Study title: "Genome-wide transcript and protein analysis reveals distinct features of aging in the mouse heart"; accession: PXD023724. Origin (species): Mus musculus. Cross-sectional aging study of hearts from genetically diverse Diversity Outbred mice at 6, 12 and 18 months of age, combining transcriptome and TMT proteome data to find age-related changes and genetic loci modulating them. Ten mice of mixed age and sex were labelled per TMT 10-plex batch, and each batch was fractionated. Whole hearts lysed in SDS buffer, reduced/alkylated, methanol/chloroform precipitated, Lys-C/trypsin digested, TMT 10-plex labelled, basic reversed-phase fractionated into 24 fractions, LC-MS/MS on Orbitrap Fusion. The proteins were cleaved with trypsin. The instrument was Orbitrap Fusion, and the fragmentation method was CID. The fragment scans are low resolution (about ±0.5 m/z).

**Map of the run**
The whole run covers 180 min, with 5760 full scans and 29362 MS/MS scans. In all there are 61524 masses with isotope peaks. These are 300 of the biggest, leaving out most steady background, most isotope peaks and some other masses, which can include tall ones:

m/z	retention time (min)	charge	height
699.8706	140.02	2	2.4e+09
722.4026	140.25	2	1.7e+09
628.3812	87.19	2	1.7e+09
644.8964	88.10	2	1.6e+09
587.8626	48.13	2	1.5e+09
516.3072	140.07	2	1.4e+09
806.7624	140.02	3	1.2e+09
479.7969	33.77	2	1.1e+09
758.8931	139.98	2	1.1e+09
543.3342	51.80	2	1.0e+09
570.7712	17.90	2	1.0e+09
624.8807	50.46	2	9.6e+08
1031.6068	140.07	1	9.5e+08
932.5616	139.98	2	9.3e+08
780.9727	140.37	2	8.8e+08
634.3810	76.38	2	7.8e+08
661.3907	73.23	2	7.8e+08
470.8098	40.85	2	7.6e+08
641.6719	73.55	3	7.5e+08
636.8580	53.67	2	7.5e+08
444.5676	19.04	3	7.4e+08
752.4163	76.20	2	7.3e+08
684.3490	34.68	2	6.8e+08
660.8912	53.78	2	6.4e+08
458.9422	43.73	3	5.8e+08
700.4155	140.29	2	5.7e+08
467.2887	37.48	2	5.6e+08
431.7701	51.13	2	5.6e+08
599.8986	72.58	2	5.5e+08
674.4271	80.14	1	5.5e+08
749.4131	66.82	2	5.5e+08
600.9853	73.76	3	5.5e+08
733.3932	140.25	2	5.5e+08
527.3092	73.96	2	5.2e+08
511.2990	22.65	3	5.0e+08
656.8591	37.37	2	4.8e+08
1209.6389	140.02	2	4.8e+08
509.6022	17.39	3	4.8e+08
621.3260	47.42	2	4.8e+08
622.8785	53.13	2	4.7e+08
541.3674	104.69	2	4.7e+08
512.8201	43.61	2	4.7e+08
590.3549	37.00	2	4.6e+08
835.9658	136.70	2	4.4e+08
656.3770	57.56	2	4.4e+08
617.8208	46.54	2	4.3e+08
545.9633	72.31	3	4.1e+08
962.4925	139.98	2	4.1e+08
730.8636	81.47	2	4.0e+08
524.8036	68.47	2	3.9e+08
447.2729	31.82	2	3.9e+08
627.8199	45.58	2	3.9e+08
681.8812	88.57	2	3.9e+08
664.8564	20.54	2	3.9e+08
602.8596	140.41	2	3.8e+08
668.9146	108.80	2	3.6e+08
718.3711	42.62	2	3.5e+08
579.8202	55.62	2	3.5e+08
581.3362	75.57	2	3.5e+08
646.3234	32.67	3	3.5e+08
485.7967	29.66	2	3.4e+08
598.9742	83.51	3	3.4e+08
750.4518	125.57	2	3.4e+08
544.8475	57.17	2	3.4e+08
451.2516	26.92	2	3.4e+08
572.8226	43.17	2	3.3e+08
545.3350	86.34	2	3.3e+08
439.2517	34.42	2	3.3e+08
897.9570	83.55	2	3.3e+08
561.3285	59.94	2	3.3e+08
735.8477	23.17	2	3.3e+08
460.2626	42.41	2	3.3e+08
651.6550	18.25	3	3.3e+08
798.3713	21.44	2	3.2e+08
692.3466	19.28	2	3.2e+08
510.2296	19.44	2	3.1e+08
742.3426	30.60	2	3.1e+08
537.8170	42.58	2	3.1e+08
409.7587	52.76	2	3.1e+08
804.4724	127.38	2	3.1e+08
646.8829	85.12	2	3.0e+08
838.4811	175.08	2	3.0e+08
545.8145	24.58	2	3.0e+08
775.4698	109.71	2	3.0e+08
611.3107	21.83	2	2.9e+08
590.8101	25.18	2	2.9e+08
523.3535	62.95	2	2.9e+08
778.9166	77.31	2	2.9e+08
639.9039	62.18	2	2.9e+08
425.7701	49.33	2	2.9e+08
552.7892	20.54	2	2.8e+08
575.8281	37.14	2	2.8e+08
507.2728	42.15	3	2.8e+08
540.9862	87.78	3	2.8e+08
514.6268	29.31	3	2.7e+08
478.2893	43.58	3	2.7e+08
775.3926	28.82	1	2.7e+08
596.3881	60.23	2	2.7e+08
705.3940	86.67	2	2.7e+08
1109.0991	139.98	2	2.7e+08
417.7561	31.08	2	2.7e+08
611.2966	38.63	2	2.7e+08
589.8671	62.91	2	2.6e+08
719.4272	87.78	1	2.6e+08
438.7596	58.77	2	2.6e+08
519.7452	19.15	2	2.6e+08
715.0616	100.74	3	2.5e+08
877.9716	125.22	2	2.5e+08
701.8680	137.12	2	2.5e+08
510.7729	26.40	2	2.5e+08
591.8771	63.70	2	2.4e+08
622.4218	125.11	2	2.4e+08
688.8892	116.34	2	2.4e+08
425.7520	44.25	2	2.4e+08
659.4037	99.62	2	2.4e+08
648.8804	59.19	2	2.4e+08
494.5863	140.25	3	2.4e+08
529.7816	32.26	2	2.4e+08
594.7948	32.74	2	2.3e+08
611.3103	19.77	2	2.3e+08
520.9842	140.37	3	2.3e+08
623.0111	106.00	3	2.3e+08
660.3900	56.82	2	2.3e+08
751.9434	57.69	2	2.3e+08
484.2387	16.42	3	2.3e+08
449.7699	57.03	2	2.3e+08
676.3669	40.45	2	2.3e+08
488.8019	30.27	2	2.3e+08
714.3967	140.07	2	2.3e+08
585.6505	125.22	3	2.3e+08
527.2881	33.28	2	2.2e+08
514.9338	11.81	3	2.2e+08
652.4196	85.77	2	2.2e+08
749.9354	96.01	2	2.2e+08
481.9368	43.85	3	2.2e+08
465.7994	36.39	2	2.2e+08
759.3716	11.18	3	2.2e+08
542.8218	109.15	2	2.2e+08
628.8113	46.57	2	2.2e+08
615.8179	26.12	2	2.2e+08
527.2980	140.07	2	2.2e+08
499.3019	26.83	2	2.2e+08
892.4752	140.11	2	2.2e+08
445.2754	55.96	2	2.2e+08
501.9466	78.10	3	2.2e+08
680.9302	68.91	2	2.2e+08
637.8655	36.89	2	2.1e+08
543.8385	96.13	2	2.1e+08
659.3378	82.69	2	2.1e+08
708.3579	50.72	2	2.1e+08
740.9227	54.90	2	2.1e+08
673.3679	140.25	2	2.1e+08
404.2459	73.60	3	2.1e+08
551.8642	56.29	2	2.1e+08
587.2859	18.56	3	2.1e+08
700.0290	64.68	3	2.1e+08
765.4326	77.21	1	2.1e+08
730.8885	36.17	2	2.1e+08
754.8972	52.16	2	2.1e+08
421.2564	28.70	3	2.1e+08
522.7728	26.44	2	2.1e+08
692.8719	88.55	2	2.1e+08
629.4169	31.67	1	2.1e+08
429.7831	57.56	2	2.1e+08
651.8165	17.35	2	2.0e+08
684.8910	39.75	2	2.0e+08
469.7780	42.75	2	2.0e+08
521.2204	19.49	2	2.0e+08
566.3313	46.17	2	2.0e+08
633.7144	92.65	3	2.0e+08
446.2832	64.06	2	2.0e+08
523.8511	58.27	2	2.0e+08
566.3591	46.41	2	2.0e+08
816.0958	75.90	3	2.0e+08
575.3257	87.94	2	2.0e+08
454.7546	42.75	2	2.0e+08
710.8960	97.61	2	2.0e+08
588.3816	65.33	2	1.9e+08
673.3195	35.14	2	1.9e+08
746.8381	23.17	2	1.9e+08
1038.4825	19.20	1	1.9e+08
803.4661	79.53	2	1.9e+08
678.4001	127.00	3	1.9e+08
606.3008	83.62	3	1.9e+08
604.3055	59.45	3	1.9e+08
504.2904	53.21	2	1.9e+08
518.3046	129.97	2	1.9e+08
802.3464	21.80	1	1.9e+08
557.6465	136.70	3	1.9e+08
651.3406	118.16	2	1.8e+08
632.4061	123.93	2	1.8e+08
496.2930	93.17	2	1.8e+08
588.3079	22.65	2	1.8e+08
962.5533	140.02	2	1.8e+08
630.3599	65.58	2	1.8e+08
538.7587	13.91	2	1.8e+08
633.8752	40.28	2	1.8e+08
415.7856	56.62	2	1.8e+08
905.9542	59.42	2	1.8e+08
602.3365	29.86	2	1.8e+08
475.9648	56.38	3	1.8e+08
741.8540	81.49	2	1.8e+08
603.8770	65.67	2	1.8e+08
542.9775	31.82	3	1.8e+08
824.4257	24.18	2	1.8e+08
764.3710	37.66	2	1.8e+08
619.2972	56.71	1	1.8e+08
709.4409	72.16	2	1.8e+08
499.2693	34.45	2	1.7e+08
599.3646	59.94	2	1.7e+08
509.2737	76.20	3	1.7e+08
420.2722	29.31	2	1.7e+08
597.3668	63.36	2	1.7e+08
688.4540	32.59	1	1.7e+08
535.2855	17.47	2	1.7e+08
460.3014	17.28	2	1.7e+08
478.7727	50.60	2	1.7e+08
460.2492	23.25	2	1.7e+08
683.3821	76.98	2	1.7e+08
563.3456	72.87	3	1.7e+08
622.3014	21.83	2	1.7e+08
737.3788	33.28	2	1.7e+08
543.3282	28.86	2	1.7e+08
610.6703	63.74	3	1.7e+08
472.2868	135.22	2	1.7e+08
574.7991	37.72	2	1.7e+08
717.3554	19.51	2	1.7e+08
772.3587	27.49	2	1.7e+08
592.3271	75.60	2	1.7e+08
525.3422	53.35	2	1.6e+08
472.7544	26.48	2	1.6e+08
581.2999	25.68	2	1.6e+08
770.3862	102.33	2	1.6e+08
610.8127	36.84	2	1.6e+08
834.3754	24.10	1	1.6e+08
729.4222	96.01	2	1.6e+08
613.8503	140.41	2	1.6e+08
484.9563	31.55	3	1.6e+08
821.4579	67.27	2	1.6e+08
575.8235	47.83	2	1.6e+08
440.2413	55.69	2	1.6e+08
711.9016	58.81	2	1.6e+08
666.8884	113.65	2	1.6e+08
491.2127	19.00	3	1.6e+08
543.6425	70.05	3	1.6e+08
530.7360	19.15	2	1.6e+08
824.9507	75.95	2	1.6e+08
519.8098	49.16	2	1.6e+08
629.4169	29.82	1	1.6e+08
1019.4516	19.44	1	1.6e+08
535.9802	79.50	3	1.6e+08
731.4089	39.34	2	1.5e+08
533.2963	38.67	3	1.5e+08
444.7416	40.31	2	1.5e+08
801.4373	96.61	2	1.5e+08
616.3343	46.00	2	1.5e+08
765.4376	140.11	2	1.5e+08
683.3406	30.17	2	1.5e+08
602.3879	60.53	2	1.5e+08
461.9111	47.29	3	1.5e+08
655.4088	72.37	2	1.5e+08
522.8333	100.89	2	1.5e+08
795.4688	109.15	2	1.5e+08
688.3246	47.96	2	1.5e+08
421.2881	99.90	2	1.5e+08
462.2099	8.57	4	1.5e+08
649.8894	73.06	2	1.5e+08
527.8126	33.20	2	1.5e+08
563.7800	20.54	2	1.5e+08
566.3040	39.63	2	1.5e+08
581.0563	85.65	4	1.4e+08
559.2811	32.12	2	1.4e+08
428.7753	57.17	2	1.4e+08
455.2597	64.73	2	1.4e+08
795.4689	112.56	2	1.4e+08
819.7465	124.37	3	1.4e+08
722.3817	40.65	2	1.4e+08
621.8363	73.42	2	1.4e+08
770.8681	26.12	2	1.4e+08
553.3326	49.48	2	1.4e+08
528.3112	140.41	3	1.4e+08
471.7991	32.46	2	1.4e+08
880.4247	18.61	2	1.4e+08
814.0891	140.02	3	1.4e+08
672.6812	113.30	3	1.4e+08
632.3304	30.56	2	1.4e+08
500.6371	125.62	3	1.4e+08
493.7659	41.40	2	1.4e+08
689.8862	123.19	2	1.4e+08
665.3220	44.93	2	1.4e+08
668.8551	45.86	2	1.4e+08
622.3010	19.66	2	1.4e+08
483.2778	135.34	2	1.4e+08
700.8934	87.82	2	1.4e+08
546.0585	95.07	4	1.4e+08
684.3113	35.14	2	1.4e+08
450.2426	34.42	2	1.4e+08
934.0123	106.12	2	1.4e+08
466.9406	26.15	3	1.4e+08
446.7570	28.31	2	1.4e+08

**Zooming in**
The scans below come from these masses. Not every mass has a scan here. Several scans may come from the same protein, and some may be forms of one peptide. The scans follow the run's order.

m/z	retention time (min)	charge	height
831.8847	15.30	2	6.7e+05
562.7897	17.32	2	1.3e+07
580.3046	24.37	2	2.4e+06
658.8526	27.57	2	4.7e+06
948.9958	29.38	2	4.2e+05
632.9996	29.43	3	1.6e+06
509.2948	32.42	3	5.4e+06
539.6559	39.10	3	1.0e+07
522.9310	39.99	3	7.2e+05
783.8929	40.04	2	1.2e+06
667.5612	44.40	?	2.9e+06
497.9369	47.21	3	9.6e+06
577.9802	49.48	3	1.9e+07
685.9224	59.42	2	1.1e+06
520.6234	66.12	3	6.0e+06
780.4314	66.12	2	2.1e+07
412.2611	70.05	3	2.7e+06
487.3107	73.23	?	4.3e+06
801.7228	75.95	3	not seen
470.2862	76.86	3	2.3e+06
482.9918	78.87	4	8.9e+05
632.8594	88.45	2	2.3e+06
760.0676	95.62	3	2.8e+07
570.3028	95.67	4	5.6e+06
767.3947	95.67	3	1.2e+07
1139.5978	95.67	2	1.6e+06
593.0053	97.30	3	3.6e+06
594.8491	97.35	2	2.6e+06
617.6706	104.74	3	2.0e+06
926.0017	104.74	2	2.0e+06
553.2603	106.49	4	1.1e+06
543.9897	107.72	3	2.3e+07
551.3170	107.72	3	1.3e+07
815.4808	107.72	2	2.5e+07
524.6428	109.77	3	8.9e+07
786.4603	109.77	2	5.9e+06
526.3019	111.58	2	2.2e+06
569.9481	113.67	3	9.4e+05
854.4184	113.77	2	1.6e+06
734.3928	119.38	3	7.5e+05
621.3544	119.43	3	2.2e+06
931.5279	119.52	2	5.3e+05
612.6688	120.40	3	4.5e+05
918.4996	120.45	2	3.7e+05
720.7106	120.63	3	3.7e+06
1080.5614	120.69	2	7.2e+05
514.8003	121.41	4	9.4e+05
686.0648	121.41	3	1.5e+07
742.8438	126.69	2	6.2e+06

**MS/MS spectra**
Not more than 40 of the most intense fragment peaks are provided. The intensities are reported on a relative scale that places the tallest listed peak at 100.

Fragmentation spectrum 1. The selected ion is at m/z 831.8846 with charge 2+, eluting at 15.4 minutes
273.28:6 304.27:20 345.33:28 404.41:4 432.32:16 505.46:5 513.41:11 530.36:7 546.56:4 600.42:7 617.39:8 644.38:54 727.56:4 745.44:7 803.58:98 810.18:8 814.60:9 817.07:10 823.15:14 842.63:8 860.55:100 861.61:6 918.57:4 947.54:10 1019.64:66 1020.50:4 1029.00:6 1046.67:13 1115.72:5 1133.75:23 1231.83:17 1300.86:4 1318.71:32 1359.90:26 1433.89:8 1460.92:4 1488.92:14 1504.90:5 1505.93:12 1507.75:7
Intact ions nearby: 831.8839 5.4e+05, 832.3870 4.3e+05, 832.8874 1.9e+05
Annotation: 304.27 y2; 345.33 b1; 404.41 a2; 432.32 b2; 513.41 y4-NH3; 530.36 y4; 600.42 y5-NH3; 617.39 y5; 644.38 b4; 727.56 b5-H2O; 745.44 b5; 803.58 y7; 823.15 precursor-H2O 2+; 842.63 b6-H2O; 860.55 b6; 861.61 b6 isotope; 918.57 y8; 947.54 b7; 1019.64 y9; 1020.50 y9 isotope; 1046.67 b8; 1115.72 b9-H2O; 1133.75 b9; 1231.83 y11; 1300.86 y12-H2O; 1318.71 y12; 1359.90 b11; 1460.92 a12; 1488.92 b12
Suggested sequence: (tmt)-DSPDTDSVSPEER [99%]
Protein: Xin actin-binding repeat-containing protein 2 (Xirp2, Q4U4S6)

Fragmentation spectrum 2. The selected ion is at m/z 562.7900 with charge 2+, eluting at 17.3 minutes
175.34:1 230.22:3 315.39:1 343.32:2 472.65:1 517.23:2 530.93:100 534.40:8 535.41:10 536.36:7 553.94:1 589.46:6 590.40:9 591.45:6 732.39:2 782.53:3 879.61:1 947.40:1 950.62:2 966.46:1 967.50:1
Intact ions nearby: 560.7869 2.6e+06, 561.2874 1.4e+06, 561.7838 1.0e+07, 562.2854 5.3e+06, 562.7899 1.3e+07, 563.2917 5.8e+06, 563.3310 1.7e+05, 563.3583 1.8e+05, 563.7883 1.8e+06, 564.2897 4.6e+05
Annotation: 175.34 y1; 315.39 a1; 343.32 b1; 732.39 b5; 782.53 y7; 879.61 b6; 950.62 b7
Suggested sequence: (tmt)-LTC(cam)AGM(ox)AR [75%]
Protein: Creatine kinase S-type, mitochondrial (Ckmt2, Q6P8J7), if the peptide is right

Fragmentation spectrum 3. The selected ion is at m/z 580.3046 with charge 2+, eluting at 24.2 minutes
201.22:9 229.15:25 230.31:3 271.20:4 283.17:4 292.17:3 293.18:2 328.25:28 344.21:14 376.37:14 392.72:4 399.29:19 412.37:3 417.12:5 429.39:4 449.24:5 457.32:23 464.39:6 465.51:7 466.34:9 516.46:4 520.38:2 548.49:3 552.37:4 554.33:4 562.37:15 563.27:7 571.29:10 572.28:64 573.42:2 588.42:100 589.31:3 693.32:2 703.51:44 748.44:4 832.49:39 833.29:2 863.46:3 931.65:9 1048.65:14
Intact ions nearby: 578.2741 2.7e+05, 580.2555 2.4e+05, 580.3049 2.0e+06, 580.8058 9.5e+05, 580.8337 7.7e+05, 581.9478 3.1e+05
Annotation: 201.22 a2; 229.15 b2; 328.25 b3; 376.37 y1; 429.39 a4; 457.32 b4; 466.34 y6 2+; 554.33 b5-H2O; 571.29 precursor-H2O 2+; 572.28 b5; 573.42 b5 isotope; 588.42 y3; 589.31 y3 isotope; 703.51 y4; 832.49 y5; 931.65 y6
Suggested sequence: DIVEDPDK(tmt) [99%]
Protein: Sarcalumenin (Srl, Q7TQ48)

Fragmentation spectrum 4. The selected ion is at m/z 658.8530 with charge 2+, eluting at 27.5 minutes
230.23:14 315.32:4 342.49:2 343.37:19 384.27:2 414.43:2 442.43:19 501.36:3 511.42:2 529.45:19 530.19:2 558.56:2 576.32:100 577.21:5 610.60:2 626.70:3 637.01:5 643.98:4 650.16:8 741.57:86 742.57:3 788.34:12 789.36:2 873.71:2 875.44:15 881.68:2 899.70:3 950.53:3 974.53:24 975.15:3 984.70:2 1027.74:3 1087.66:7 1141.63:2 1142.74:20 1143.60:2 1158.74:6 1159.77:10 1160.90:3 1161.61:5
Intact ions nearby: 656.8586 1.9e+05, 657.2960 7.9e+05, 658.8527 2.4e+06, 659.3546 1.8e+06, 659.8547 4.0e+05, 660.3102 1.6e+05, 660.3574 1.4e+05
Annotation: 315.32 a1; 343.37 b1; 414.43 a2; 442.43 b2; 511.42 b3-H2O; 529.45 b3; 576.32 y5; 577.21 y5 isotope; 650.16 precursor-H2O 2+; 741.57 b5; 742.57 b5 isotope; 788.34 y7; 789.36 y7 isotope; 875.44 y8; 881.68 b7-H2O; 899.70 b7; 974.53 y9; 1027.74 b8; 1142.74 b9; 1143.60 b9 isotope
Suggested sequence: (tmt)-LVSPDGTQDR [99%]
Protein: ADAMTS-like 5 (Adamtsl5, D3Z689)

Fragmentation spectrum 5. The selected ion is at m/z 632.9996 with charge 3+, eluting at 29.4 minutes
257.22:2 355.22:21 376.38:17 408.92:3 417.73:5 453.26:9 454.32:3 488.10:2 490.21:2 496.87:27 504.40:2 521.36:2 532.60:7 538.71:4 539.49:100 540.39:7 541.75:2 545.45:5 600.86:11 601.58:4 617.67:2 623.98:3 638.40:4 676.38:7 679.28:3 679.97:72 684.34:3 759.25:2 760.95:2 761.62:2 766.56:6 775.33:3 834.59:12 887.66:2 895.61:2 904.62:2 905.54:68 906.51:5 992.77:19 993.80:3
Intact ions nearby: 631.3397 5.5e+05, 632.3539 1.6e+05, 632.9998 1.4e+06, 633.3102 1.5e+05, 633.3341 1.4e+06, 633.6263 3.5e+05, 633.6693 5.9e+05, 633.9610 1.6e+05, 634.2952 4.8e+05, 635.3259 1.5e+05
Annotation: 376.38 y1; 453.26 b6 2+; 496.87 y6 2+; 532.60 y7 2+; 539.49 y2; 540.39 y2 isotope; 638.40 y3; 679.97 b10 2+; 761.62 b11 2+; 766.56 y4; 834.59 b5; 895.61 y5; 905.54 b6; 906.51 b6 isotope; 992.77 y6; 993.80 y6 isotope
Suggested sequence: (tmt)-TSC(cam)QQAPEQVYK(tmt) [99%]
Protein: Cholinephosphotransferase 1 (Chpt1, Q8C025)

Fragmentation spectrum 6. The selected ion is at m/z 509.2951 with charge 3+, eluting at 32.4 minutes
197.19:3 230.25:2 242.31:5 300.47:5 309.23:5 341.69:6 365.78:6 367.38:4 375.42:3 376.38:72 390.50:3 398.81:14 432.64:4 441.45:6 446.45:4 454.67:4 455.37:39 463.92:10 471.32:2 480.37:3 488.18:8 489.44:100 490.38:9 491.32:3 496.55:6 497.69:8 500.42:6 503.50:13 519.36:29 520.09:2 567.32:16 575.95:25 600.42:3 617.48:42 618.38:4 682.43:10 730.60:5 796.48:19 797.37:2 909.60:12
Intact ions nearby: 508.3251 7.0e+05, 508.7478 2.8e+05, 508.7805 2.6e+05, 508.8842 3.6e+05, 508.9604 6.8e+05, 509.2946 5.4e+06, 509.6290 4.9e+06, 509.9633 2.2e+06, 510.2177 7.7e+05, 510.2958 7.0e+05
Annotation: 341.69 b4 2+; 365.78 y4 2+; 367.38 b1; 376.38 y1; 398.81 b5 2+; 446.45 b6-H2O 2+; 455.37 b6 2+; 480.37 y6 2+; 489.44 y2; 490.38 y2 isotope; 503.50 precursor-H2O 3+; 519.36 b7 2+; 567.32 b3; 575.95 b8 2+; 617.48 y3; 618.38 y3 isotope; 682.43 b4; 730.60 y4; 796.48 b5; 797.37 b5 isotope; 909.60 b6
Suggested sequence: (tmt)-HEAN(deam)NLQLK(tmt) [95%]
Protein: Stress-induced-phosphoprotein 1 (Stip1, Q60864)

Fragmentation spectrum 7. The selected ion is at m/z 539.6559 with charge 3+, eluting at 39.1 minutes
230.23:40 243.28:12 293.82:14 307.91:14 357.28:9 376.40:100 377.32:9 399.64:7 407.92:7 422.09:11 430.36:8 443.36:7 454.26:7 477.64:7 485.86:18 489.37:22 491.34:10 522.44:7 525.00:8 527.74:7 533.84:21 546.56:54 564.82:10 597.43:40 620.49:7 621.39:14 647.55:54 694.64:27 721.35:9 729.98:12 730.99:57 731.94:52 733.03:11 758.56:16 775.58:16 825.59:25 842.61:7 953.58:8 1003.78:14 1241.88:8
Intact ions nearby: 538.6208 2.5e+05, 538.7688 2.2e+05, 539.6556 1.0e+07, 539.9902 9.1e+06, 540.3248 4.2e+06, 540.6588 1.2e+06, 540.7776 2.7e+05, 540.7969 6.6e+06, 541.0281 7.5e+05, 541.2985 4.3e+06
Annotation: 243.28 b2 2+; 307.91 b3 2+; 376.40 y1; 377.32 y1 isotope; 422.09 b5 2+; 430.36 y9 3+; 454.26 y6 2+; 485.86 b6 2+; 489.37 y2; 533.84 precursor-H2O 3+; 546.56 y3; 564.82 b8 2+; 597.43 b3-NH3; 621.39 b9 2+; 647.55 y4; 758.56 y5-NH3; 775.58 y5; 825.59 b5-NH3; 842.61 b5; 953.58 b6-NH3; 1003.78 y7; 1241.88 b9
Suggested sequence: (tmt)-VREPMQTGIK(tmt) [99%]
Protein: ATP synthase F(1) complex subunit alpha, mitochondrial (Atp5f1a, Q03265)

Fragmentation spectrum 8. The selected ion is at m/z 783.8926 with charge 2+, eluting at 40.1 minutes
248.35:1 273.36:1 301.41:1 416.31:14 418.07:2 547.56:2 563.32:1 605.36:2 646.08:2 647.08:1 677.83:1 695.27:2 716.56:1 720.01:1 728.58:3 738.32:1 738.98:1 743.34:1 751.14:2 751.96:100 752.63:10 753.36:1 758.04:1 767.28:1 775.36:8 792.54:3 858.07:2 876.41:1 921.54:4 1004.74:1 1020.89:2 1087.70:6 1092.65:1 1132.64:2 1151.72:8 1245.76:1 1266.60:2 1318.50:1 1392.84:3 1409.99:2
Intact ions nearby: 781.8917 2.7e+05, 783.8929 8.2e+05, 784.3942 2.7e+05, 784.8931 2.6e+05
Annotation: 416.31 b2; 547.56 b3; 792.54 y6; 921.54 y7; 1132.64 b8; 1151.72 y9; 1245.76 b9; 1392.84 b10
Suggested sequence: (tmt)-ADMVETQQLM(ox)R [99%]
Protein: EH domain-containing protein 2 (Ehd2, Q8BH64)

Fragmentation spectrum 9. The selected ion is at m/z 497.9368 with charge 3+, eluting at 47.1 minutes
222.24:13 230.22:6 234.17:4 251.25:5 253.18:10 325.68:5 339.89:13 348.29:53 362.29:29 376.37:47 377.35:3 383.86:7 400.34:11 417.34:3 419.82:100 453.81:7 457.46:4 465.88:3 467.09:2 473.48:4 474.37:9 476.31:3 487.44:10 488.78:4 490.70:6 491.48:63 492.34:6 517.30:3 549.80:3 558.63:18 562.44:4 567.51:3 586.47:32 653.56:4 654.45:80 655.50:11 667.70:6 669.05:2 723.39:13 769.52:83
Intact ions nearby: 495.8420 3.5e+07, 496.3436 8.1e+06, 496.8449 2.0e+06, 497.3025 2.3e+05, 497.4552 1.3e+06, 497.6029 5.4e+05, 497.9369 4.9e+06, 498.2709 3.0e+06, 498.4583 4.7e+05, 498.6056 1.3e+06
Annotation: 362.29 b4 2+; 376.37 y1; 377.35 y1 isotope; 400.34 b2; 419.82 b5 2+; 453.81 y5 2+; 473.48 y2-H2O; 474.37 y2-NH3; 491.48 y2; 492.34 y2 isotope; 558.63 b7 2+ or a3; 586.47 b3; 654.45 y3; 655.50 y3 isotope; 723.39 b4; 769.52 y4
Suggested sequence: (tmt)-GIWHN(deam)YDK(tmt) [99%]
Protein: Creatine kinase S-type, mitochondrial (Ckmt2, Q6P8J7)

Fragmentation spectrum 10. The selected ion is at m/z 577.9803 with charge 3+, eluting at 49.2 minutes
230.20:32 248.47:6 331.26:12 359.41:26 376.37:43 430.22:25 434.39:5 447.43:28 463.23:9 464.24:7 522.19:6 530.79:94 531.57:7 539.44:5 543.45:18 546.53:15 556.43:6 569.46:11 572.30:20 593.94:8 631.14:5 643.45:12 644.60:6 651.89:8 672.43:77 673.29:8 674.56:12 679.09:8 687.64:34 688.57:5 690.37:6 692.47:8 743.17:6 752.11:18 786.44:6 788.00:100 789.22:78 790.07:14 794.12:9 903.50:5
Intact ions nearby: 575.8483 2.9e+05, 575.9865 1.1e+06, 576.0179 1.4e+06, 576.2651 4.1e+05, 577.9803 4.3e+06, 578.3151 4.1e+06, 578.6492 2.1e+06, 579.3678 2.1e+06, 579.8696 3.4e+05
Annotation: no ion series assigned
Suggested sequence: no confident match

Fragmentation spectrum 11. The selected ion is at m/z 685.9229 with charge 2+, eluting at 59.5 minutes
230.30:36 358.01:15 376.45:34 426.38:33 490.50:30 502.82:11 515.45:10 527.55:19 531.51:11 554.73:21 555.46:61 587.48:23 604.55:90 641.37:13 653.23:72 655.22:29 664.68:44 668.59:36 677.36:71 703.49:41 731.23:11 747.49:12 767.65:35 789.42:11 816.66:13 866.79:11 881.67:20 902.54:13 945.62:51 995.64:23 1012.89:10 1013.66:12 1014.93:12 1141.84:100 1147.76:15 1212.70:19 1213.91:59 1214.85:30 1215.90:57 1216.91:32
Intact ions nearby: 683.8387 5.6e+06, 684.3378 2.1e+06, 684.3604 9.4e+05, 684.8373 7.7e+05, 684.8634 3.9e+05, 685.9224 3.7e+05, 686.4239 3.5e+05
Annotation: 376.45 y1; 426.38 b2; 490.50 y2; 527.55 a3; 555.46 b3; 587.48 y3-NH3; 604.55 y3; 668.59 b4; 677.36 precursor-H2O 2+; 703.49 y4; 767.65 b5; 816.66 y5; 881.67 b6; 945.62 y6; 995.64 b7
Suggested sequence: (tmt)-PVEIVNNK(tmt) [99%]
Protein: Calsequestrin-2 (Casq2, O09161)

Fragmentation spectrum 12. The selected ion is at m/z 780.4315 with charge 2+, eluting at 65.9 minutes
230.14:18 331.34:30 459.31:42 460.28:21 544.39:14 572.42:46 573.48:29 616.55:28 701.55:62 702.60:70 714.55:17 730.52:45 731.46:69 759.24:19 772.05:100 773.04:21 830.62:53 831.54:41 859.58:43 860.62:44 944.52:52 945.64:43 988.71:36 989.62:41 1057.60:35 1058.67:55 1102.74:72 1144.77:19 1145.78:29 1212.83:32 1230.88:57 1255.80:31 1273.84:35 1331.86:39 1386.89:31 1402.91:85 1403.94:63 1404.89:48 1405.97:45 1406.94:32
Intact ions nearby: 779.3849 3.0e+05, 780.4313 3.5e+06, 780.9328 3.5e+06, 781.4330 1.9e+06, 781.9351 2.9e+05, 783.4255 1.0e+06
Annotation: 331.34 b1; 459.31 b2; 544.39 a3; 572.42 b3; 616.55 y5; 701.55 b4; 730.52 y6; 830.62 b5; 859.58 y7; 944.52 b6; 988.71 y8; 1057.60 b7; 1144.77 b8
Suggested sequence: (tmt)-TQLEENISQLR [99%]
Protein: MICOS complex subunit Mic26 (Apoo, Q9DCZ4)

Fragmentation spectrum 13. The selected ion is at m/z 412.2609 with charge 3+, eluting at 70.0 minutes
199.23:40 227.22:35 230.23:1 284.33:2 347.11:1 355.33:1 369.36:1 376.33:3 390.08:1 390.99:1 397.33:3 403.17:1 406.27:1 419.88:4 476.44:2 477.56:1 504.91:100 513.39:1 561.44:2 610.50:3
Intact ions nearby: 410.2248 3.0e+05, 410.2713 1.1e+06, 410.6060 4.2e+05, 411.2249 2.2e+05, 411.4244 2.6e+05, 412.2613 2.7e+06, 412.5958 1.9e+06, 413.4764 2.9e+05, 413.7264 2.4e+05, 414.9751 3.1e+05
Annotation: 199.23 a2 or b4 2+; 227.22 b2; 284.33 b3; 376.33 y1; 397.33 b4; 419.88 y5 2+; 504.91 y7 2+; 610.50 y3
Suggested sequence: LIGIEVPHK(tmt) [99%]
Protein: Sarcalumenin (Srl, Q7TQ48)

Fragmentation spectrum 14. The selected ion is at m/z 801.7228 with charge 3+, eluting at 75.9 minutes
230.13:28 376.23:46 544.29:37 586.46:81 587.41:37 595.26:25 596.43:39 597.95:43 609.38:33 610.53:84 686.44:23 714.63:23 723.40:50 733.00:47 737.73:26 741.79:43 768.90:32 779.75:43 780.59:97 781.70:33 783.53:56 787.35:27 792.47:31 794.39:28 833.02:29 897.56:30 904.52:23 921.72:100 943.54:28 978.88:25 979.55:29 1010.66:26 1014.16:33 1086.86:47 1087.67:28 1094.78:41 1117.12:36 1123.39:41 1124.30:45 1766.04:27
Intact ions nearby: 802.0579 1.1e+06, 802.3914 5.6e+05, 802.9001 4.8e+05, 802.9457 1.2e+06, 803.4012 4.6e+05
Annotation: 376.23 y1; 595.26 b3; 610.53 y3; 723.40 y4; 733.00 b10-H2O 2+; 741.79 b10 2+; 897.56 b13 2+; 904.52 y6-NH3; 921.72 y6; 978.88 b14 2+
Suggested sequence: (tmt)-HNNC(cam)MAEC(cam)LTPTIYAK(tmt) with a sodium ion in place of a proton (+21.982 Da) (unlocalised) [40%]
Protein: Creatine kinase S-type, mitochondrial (Ckmt2, Q6P8J7), if the peptide is right

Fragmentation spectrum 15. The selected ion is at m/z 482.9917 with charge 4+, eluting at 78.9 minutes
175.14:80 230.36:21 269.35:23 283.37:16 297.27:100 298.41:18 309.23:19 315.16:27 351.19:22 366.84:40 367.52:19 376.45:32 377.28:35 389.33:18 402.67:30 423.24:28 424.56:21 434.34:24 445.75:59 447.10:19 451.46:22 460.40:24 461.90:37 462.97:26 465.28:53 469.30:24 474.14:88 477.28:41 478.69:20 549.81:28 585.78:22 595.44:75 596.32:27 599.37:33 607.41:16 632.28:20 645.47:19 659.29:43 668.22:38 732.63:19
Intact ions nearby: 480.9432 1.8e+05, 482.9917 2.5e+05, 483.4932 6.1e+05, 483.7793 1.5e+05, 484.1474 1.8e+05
Annotation: 175.14 y1; 366.84 b4 2+; 389.33 y3; 445.75 y12 3+; 549.81 y10 2+; 595.44 b3; 596.32 b3 isotope; 599.37 y5 or y11 2+; 668.22 y12 2+; 732.63 b4
Suggested sequence: (tmt)-HLDHVAALFPGDVDR and a calcium ion in place of two protons (+37.947 Da), position not fixed by the fragments [90%]
Protein: Glycogen phosphorylase, brain form (Pygb, Q8CI94)

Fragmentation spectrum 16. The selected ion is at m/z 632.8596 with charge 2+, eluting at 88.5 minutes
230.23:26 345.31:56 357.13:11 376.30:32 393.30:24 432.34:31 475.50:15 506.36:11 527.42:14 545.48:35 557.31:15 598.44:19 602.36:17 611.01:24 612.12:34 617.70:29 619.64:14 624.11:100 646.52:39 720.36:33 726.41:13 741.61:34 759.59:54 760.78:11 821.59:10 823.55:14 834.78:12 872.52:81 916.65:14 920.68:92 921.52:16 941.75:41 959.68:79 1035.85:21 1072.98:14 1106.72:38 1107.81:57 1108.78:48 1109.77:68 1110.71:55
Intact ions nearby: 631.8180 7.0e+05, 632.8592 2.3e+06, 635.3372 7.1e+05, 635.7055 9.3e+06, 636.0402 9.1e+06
Annotation: 345.31 b1; 376.30 y3-NH3; 393.30 y3; 432.34 b2; 506.36 y4; 527.42 b3-H2O; 545.48 b3; 602.36 y5-NH3; 619.64 y5; 624.11 precursor-H2O 2+; 646.52 b4; 720.36 y6; 759.59 b5; 760.78 b5 isotope; 872.52 b6; 920.68 y8; 921.52 y8 isotope; 959.68 b7
Suggested sequence: (tmt)-DSITLISMR [99%]
Protein: Endothelial cell-specific chemotaxis regulator (Ecscr, Q3TZW0)

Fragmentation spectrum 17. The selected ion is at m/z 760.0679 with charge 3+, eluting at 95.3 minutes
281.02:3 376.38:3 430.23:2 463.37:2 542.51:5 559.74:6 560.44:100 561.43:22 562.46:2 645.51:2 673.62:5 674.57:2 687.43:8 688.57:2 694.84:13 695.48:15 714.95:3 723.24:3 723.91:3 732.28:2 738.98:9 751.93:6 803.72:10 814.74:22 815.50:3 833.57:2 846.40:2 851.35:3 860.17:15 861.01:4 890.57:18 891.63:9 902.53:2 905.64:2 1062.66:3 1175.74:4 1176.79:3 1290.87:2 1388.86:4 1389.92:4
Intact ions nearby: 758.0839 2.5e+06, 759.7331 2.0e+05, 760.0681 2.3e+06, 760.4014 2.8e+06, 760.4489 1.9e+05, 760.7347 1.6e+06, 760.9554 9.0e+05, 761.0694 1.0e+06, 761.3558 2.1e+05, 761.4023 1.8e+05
Annotation: 281.02 y3 2+; 376.38 y1; 463.37 y2; 542.51 y3-H2O; 560.44 y3; 561.43 y3 isotope; 673.62 y4; 674.57 y4 isotope; 687.43 b4; 688.57 b4 isotope; 694.84 b11 2+; 803.72 b13 2+; 833.57 y5; 860.17 b14 2+; 890.57 y6; 891.63 y6 isotope; 902.53 b7; 1062.66 b8; 1175.74 b9; 1176.79 b9 isotope; 1388.86 b11; 1389.92 b11 isotope
Suggested sequence: (tmt)-NETLGGTC(cam)LNVGC(cam)IPSK(tmt) [99%]
Protein: Dihydrolipoyl dehydrogenase, mitochondrial (Dld, O08749)

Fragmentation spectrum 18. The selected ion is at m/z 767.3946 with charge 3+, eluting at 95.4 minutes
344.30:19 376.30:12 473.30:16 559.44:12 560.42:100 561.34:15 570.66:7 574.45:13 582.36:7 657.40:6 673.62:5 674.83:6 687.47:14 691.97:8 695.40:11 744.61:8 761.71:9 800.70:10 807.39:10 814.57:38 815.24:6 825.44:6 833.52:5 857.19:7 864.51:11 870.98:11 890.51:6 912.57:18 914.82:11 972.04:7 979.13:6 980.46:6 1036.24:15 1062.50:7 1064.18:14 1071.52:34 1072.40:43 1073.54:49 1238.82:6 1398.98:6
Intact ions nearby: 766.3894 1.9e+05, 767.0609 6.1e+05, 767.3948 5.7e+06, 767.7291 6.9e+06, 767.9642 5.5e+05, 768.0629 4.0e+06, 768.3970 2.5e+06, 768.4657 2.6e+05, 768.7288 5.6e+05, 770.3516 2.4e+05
Annotation: no ion series assigned
Suggested sequence: unidentified

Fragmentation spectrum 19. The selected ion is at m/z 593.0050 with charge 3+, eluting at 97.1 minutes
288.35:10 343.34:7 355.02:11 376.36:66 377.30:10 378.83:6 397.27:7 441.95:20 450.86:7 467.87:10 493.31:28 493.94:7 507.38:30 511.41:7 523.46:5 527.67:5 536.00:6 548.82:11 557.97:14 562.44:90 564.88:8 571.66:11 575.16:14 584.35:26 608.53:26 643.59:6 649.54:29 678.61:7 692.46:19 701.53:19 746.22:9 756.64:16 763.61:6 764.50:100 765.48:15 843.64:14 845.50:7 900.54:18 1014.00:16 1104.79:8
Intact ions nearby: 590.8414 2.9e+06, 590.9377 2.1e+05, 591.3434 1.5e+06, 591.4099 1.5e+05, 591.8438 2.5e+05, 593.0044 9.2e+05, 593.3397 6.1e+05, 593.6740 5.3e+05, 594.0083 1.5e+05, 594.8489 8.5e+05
Annotation: 376.36 y1; 377.30 y1 isotope; 378.83 b4 2+; 441.95 b6-H2O 2+; 450.86 b6 2+; 467.87 y6 2+; 507.38 b7 2+; 511.41 y7 2+; 562.44 y2; 564.88 b8 2+; 608.53 b9 2+; 643.59 b3; 649.54 y3; 692.46 b10-H2O 2+; 701.53 b10 2+; 756.64 b4; 764.50 y4; 765.48 y4 isotope; 843.64 b5; 900.54 b6
Suggested sequence: (tmt)-HIYLSGIN(deam)SWK(tmt) [99%]
Protein: Carnitine O-palmitoyltransferase 1, muscle isoform (Cpt1b, Q924X2)

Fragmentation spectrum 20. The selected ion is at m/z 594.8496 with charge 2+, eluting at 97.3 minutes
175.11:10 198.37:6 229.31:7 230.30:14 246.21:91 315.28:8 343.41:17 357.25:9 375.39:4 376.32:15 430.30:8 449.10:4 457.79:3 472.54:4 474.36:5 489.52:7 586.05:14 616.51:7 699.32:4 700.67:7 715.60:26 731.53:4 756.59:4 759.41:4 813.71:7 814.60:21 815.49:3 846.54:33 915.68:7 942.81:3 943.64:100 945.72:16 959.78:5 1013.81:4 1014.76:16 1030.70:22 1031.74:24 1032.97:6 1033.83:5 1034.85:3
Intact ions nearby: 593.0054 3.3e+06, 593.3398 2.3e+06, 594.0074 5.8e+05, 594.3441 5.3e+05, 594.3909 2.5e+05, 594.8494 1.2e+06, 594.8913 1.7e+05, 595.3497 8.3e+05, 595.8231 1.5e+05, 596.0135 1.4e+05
Annotation: 175.11 y1; 246.21 y2; 315.28 a1; 343.41 b1; 357.25 y3-H2O; 375.39 y3; 430.30 b2; 474.36 y4; 586.05 precursor-H2O 2+; 616.51 b3; 715.60 b4; 759.41 y6; 814.60 b5; 815.49 b5 isotope; 846.54 y7; 915.68 a6; 943.64 b6; 1014.76 b7
Suggested sequence: (tmt)-LSWVVEAR [99%]
Protein: NADPH--cytochrome P450 reductase (Por, P37040)

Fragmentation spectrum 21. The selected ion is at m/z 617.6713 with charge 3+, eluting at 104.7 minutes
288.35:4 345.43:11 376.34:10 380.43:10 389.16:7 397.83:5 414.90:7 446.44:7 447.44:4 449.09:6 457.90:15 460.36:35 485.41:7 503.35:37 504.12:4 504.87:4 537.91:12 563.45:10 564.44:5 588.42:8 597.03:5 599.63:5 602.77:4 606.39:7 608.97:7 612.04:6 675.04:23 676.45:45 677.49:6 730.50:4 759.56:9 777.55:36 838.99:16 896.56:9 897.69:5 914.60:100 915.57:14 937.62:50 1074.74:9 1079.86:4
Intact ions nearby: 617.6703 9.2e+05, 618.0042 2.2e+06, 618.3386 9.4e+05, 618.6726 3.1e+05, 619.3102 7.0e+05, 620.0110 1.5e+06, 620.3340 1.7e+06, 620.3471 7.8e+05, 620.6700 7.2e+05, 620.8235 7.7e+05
Annotation: 288.35 y2; 345.43 y3; 446.44 y4; 457.90 y9 2+; 485.41 y5-H2O; 503.35 y5; 537.91 y10 2+; 563.45 b3; 564.44 b3 isotope; 588.42 y11 2+; 675.04 b10 2+; 676.45 b4; 677.49 b4 isotope; 730.50 y7; 759.56 b5-H2O; 777.55 b5; 838.99 b14 2+; 896.56 y9-H2O; 897.69 y9-H2O isotope; 914.60 y9; 915.57 y9 isotope; 937.62 b6; 1074.74 y10
Suggested sequence: (tmt)-GYILTC(cam)PSNLGTGLR [99%]
Protein: Creatine kinase S-type, mitochondrial (Ckmt2, Q6P8J7) (or a close relative)

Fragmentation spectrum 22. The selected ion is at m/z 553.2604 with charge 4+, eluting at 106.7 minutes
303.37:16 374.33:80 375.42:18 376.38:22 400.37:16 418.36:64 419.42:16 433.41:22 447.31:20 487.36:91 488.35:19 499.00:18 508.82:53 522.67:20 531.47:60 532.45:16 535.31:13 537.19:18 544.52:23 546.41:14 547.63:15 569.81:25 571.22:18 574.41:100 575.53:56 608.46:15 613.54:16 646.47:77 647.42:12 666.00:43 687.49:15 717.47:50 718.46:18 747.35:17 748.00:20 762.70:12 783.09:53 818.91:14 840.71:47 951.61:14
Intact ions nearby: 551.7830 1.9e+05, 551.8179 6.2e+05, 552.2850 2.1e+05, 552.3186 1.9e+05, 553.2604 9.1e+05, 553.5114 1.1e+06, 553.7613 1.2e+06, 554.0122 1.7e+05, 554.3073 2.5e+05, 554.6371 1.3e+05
Annotation: 303.37 y2; 374.33 y3; 375.42 y3 isotope; 400.37 b2-H2O; 418.36 b2; 419.42 b2 isotope; 487.36 y4; 488.35 y4 isotope; 531.47 b3; 574.41 y5; 646.47 b4; 647.42 b4 isotope; 666.00 y11 2+; 687.49 y6; 717.47 b5; 718.46 b5 isotope; 747.35 y12 2+; 762.70 b11 2+; 783.09 y13 2+; 818.91 b12 2+; 840.71 y14 2+
Suggested sequence: (tmt)-TSIDAYDNFDNISLAQR with a calcium ion in place of two protons (+37.947 Da) (unlocalised) [90%]
Protein: Clathrin heavy chain 1 (Cltc, Q68FD5)

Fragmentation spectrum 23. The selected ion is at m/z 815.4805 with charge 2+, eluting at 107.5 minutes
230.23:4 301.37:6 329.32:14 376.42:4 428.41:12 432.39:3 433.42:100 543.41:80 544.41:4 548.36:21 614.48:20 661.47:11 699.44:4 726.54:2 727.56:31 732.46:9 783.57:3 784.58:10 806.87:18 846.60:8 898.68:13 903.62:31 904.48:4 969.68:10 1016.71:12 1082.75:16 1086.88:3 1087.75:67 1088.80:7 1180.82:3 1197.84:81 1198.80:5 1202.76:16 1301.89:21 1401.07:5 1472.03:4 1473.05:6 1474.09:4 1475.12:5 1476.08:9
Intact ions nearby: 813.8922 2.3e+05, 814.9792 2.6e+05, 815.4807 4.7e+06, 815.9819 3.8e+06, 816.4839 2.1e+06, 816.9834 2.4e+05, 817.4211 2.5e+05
Annotation: 301.37 a1; 329.32 b1; 376.42 y1; 428.41 b2; 433.42 y2; 543.41 b3; 548.36 y3; 614.48 b4; 661.47 y4; 699.44 a5; 727.56 b5; 732.46 y5; 784.58 b6; 806.87 precursor-H2O 2+; 846.60 y6; 898.68 b7; 903.62 y7; 904.48 y7 isotope; 969.68 b8; 1016.71 y8; 1082.75 b9; 1087.75 y9; 1088.80 y9 isotope; 1180.82 b10-NH3; 1197.84 b10; 1198.80 b10 isotope; 1202.76 y10; 1301.89 y11
Suggested sequence: (tmt)-VVDALGNAIDGK(tmt) [99%]
Protein: ATP synthase F(1) complex subunit alpha, mitochondrial (Atp5f1a, Q03265)

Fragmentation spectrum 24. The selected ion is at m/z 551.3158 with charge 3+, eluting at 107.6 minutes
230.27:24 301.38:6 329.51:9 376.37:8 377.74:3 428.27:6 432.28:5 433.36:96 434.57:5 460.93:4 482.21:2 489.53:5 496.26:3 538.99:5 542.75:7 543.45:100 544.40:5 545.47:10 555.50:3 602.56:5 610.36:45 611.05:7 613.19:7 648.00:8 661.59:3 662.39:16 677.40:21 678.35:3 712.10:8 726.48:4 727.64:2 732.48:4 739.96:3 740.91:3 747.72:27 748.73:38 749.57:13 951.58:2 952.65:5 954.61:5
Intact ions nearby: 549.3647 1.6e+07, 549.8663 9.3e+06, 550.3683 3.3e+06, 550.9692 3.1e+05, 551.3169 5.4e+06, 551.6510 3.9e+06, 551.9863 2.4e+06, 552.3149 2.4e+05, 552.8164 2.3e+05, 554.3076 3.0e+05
Annotation: no ion series assigned
Suggested sequence: not identified

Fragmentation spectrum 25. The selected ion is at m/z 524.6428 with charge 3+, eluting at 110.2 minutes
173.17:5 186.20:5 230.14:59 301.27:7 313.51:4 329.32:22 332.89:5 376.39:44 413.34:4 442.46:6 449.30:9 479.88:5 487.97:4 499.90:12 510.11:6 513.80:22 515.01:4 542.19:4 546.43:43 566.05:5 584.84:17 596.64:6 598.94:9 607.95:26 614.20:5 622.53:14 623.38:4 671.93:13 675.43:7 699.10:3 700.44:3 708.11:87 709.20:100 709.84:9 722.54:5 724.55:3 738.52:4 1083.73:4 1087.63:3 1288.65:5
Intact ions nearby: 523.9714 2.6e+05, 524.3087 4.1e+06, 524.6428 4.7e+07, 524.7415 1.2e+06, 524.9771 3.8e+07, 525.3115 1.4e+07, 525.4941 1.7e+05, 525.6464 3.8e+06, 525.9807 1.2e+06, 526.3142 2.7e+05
Annotation: 301.27 a1; 329.32 b1; 376.39 y1; 442.46 b2; 479.88 y6 2+; 513.80 b7 2+; 546.43 y3; 566.05 y8 2+; 598.94 b9 2+; 622.53 y9 2+; 1083.73 b8
Suggested sequence: (tmt)-VITAFNEGLK(tmt) + a sodium ion in place of a proton (+21.982 Da) (site open) [90%]
Protein: Hemoglobin subunit beta-2 (Hbb-b2, P02089) (or a close relative)

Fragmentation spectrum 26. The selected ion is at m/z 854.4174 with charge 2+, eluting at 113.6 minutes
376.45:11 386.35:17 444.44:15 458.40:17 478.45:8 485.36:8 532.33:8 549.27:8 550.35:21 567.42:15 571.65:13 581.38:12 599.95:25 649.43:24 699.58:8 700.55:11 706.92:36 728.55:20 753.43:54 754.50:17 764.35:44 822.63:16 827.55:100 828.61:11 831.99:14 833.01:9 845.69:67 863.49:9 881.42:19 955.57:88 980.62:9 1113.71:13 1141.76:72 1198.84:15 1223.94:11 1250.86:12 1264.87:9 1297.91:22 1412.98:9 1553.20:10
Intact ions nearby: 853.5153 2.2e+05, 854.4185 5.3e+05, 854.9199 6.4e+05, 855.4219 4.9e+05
Annotation: 444.44 b2; 478.45 b6 2+; 549.27 y5-H2O; 550.35 y5-NH3; 567.42 y5; 571.65 b7 2+; 581.38 b3; 599.95 b8 2+; 700.55 a4; 706.92 b10 2+; 728.55 b4; 753.43 y6; 754.50 y6 isotope; 764.35 b11 2+; 827.55 b5; 828.61 b5 isotope; 845.69 precursor-H2O 2+; 863.49 y7-H2O; 881.42 y7; 955.57 b6; 980.62 y8; 1113.71 a7; 1141.76 b7; 1198.84 b8; 1264.87 y10; 1297.91 b9; 1412.98 b10
Suggested sequence: (tmt)-VDHFVQWGVDNY [99%]
Protein: MICOS complex subunit Mic26 (Apoo, Q9DCZ4)

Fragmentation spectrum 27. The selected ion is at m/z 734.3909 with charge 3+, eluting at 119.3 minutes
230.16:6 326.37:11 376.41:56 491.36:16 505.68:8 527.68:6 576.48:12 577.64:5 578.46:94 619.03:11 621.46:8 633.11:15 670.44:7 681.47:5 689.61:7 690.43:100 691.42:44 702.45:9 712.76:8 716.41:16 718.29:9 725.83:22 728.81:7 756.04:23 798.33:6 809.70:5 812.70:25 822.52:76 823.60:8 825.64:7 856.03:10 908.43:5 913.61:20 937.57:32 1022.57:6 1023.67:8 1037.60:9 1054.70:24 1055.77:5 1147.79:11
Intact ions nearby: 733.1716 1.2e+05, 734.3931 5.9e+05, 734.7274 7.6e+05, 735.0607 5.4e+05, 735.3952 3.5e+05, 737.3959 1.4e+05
Annotation: 376.41 y1; 491.36 y2; 576.48 b7 2+; 578.46 y3; 633.11 b8 2+; 681.47 b9-H2O 2+; 690.43 b9 2+; 728.81 precursor-H2O 3+; 756.04 b10 2+; 812.70 b11 2+; 822.52 y5; 823.60 y5 isotope; 825.64 b4; 856.03 b12 2+; 913.61 b13 2+; 937.57 y6; 1037.60 b6-NH3; 1054.70 b6; 1055.77 b6 isotope; 1147.79 y8
Suggested sequence: (tmt)-YRFETQPLDMISDK(tmt) [99%]
Protein: Xin actin-binding repeat-containing protein 2 (Xirp2, Q4U4S6)

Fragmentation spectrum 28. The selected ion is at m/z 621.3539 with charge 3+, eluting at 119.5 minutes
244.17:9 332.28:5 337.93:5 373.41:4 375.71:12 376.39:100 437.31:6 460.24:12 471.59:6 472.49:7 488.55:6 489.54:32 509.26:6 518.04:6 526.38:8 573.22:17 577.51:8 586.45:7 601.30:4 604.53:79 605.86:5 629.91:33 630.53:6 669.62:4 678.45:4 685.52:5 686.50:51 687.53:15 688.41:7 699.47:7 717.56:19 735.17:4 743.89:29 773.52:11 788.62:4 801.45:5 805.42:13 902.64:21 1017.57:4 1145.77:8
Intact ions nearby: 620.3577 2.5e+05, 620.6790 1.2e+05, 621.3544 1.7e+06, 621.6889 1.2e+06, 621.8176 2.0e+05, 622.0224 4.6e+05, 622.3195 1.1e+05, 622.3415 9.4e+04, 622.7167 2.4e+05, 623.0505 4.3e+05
Annotation: 376.39 y1; 489.54 y2; 573.22 b8 2+; 586.45 y3-H2O; 604.53 y3; 629.91 b9 2+; 678.45 b10-H2O 2+; 686.50 b4; 717.56 y4; 735.17 b11-H2O 2+; 743.89 b11 2+; 773.52 b5; 902.64 b6; 1017.57 b7; 1145.77 b8
Suggested sequence: (tmt)-LETISEDQLDLK(tmt) [99%]
Protein: Guanylate-binding protein 9 (Gbp9, Q8BTS3)

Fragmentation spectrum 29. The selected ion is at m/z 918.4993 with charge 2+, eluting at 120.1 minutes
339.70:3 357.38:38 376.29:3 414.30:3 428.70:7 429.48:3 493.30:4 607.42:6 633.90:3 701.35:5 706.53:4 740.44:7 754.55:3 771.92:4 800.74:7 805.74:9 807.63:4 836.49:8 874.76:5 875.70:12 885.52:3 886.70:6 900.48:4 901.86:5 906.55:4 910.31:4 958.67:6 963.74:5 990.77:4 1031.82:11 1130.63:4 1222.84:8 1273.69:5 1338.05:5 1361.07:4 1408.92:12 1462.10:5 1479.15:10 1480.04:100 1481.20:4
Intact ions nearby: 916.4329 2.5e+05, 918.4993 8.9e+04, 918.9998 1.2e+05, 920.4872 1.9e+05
Annotation: 357.38 y3; 607.42 b3; 701.35 y7; 706.53 b4; 754.55 y8-H2O; 805.74 b5; 874.76 b6-H2O; 875.70 b6-NH3; 963.74 b7; 1031.82 y11; 1130.63 y12; 1222.84 b10; 1338.05 b11; 1408.92 b12; 1462.10 b13-H2O; 1480.04 b13; 1481.20 b13 isotope
Suggested sequence: (tmt)-YTIVVSATASDAAPLQ [99%]
Protein: ATP synthase F(1) complex subunit alpha, mitochondrial (Atp5f1a, Q03265)

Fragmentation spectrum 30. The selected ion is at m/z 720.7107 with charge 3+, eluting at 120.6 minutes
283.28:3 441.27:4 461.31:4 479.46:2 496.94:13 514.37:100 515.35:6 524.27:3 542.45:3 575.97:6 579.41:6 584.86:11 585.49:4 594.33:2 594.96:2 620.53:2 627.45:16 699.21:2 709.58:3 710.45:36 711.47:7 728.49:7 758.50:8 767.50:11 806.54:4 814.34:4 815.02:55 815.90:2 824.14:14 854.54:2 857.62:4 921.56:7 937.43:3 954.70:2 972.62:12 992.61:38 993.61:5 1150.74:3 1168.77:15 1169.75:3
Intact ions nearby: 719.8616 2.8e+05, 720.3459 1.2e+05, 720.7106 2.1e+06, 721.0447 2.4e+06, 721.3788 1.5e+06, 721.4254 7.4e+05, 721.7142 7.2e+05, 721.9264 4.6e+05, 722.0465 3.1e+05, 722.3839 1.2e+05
Annotation: 496.94 b7 2+; 514.37 y4; 515.35 y4 isotope; 575.97 y10-H2O 2+; 579.41 b3; 584.86 y10 2+; 594.96 b9 2+; 620.53 y11 2+; 627.45 y5; 710.45 b4; 728.49 y6; 758.50 b12-H2O 2+; 767.50 b12 2+; 815.02 b13-H2O 2+; 824.14 b13 2+; 857.62 y7; 921.56 b6; 972.62 y8; 992.61 b7; 1150.74 y10-H2O; 1168.77 y10; 1169.75 y10 isotope
Suggested sequence: (tmt)-SYVMPNAPVDETIPLER [99%]
Protein: Endonuclease G, mitochondrial (Endog, O08600)

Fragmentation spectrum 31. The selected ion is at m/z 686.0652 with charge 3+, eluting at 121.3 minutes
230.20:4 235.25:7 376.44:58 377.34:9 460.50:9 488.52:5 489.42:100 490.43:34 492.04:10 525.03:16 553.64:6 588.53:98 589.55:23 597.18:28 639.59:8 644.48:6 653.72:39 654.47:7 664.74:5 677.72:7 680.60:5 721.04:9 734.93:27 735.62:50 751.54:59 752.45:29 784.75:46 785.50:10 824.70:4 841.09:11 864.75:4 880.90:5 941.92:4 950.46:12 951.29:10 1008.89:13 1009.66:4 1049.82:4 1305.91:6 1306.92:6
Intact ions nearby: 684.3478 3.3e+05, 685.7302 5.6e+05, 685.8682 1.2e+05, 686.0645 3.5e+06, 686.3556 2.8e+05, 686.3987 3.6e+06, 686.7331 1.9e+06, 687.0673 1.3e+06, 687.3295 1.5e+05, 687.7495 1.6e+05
Annotation: 376.44 y1; 377.34 y1 isotope; 460.50 b6 2+; 489.42 y2; 490.43 y2 isotope; 525.03 b7 2+; 553.64 b8 2+; 588.53 y3; 589.55 y3 isotope; 597.18 b9 2+; 644.48 b10-H2O 2+; 653.72 b10 2+; 677.72 y10 2+; 734.93 b11 2+; 751.54 y4; 752.45 y4 isotope; 784.75 b12 2+; 841.09 b13 2+; 864.75 y5; 1008.89 y7; 1305.91 b10
Suggested sequence: (tmt)-RLGFSEEGSLYVLK(tmt) [99%]
Protein: Calsequestrin-2 (Casq2, O09161)

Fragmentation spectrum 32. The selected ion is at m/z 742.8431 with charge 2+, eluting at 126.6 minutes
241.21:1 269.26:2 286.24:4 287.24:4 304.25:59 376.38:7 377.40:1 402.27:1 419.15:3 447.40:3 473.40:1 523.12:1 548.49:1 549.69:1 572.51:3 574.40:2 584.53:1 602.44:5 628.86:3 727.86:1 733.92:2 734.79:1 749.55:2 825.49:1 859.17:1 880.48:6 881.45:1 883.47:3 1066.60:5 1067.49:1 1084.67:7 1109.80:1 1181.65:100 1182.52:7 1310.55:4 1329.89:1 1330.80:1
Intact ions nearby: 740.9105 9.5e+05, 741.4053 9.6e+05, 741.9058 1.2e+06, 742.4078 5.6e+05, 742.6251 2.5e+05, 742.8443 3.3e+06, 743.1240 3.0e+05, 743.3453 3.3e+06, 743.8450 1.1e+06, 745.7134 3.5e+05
Annotation: 286.24 y2-H2O; 304.25 y2; 419.15 y3; 473.40 b2; 574.40 a3; 602.44 b3; 880.48 b5; 881.45 b5 isotope; 883.47 y6; 1066.60 b6; 1067.49 b6 isotope; 1181.65 b7; 1182.52 b7 isotope; 1310.55 b8
Suggested sequence: (tmt)-GWEFMWN(deam)ER [99%]
Protein: Creatine kinase S-type, mitochondrial (Ckmt2, Q6P8J7) (or a close relative)

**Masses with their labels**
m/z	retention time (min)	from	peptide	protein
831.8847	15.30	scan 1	(tmt)-DSPDTDSVSPEER	Xirp2
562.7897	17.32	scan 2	(tmt)-LTC(cam)AGM(ox)AR (uncertain)	Ckmt2, if the peptide is right
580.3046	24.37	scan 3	DIVEDPDK(tmt)	Srl
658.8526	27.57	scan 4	(tmt)-LVSPDGTQDR	Adamtsl5
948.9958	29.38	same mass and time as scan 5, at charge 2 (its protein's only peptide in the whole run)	(tmt)-TSC(cam)QQAPEQVYK(tmt)	Chpt1 (rests on one peptide)
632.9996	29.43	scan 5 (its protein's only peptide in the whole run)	(tmt)-TSC(cam)QQAPEQVYK(tmt)	Chpt1 (rests on one peptide)
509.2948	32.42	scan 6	(tmt)-HEAN(deam)NLQLK(tmt)	Stip1
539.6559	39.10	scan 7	(tmt)-VREPMQTGIK(tmt)	Atp5f1a
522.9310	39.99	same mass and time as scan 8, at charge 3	(tmt)-ADMVETQQLM(ox)R	Ehd2
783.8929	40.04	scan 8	(tmt)-ADMVETQQLM(ox)R	Ehd2
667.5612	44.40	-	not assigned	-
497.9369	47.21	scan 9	(tmt)-GIWHN(deam)YDK(tmt)	Ckmt2
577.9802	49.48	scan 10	not assigned	-
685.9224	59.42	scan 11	(tmt)-PVEIVNNK(tmt)	Casq2
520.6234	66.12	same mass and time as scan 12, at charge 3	(tmt)-TQLEENISQLR	Apoo
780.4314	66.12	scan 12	(tmt)-TQLEENISQLR	Apoo
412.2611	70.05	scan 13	LIGIEVPHK(tmt)	Srl
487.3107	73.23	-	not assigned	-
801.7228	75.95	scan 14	(tmt)-HNNC(cam)MAEC(cam)LTPTIYAK(tmt) with a sodium ion in place of a proton (+21.982 Da) (unlocalised) (only a guess)	Ckmt2, if the peptide is right
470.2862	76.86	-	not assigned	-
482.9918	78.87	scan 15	(tmt)-HLDHVAALFPGDVDR with a calcium ion in place of two protons (+37.947 Da); the site is not settled	Pygb
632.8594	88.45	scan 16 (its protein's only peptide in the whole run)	(tmt)-DSITLISMR	Ecscr (rests on one peptide)
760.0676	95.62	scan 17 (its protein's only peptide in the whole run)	(tmt)-NETLGGTC(cam)LNVGC(cam)IPSK(tmt)	Dld (rests on one peptide)
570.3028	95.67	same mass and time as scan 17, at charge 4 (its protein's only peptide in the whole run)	(tmt)-NETLGGTC(cam)LNVGC(cam)IPSK(tmt)	Dld (rests on one peptide)
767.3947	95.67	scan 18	not assigned	-
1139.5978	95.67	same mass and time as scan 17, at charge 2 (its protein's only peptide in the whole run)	(tmt)-NETLGGTC(cam)LNVGC(cam)IPSK(tmt)	Dld (rests on one peptide)
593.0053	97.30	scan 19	(tmt)-HIYLSGIN(deam)SWK(tmt)	Cpt1b
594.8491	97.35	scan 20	(tmt)-LSWVVEAR	Por
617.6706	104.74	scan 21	(tmt)-GYILTC(cam)PSNLGTGLR	Ckmt2 (or a close relative)
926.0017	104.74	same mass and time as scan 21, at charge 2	(tmt)-GYILTC(cam)PSNLGTGLR	Ckmt2 (or a close relative)
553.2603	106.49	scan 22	(tmt)-TSIDAYDNFDNISLAQR with a calcium ion in place of two protons (+37.947 Da); the site is not settled	Cltc
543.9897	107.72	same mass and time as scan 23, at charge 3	(tmt)-VVDALGNAIDGK(tmt)	Atp5f1a
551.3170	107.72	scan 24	not assigned	-
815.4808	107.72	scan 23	(tmt)-VVDALGNAIDGK(tmt)	Atp5f1a
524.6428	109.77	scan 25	(tmt)-VITAFNEGLK(tmt) plus a sodium ion in place of a proton (+21.982 Da), site not determined	Hbb-b2 (or a close relative)
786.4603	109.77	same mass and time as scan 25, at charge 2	(tmt)-VITAFNEGLK(tmt) and a sodium ion in place of a proton (+21.982 Da), position not fixed by the fragments	Hbb-b2 (or a close relative)
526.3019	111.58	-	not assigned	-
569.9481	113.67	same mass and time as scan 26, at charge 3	(tmt)-VDHFVQWGVDNY	Apoo
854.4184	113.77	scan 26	(tmt)-VDHFVQWGVDNY	Apoo
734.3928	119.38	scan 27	(tmt)-YRFETQPLDMISDK(tmt)	Xirp2
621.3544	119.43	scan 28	(tmt)-LETISEDQLDLK(tmt)	Gbp9
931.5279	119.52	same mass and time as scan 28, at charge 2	(tmt)-LETISEDQLDLK(tmt)	Gbp9
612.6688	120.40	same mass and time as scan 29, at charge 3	(tmt)-YTIVVSATASDAAPLQ	Atp5f1a
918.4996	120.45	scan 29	(tmt)-YTIVVSATASDAAPLQ	Atp5f1a
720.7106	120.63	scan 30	(tmt)-SYVMPNAPVDETIPLER	Endog
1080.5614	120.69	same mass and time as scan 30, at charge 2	(tmt)-SYVMPNAPVDETIPLER	Endog
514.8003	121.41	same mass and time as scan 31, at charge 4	(tmt)-RLGFSEEGSLYVLK(tmt)	Casq2
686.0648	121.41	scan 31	(tmt)-RLGFSEEGSLYVLK(tmt)	Casq2
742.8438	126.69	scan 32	(tmt)-GWEFMWN(deam)ER	Ckmt2 (or a close relative)

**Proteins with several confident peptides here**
- Scans 1 and 27: 2 peptides of Xin actin-binding repeat-containing protein 2 (Xirp2, Q4U4S6). These scans cover residues 627-639 and 1161-1174 of its 3784 residues.
- Scans 3 and 13: 2 peptides of Sarcalumenin (Srl, Q7TQ48). These scans cover residues 172-180 and 369-376 of its 472 residues.
- Scans 7, 23 and 29: 3 peptides of ATP synthase F(1) complex subunit alpha, mitochondrial (Atp5f1a, Q03265). These scans cover residues 150-161, 185-194 and 271-286 of its 553 residues.
- Scans 9, 21 and 32: 3 peptides of Creatine kinase S-type, mitochondrial (Ckmt2, Q6P8J7). These scans cover residues 250-257, 302-310 and 312-326 of its 419 residues. 2 of the peptides could also come from a close relative. Scans 2 and 14 may belong here too.
- Scans 11 and 31: 2 peptides of Calsequestrin-2 (Casq2, O09161). These scans cover residues 105-118 and 145-152 of its 415 residues.
- Scans 12 and 26: 2 peptides of MICOS complex subunit Mic26 (Apoo, Q9DCZ4). These scans cover residues 58-68 and 89-100 of its 198 residues.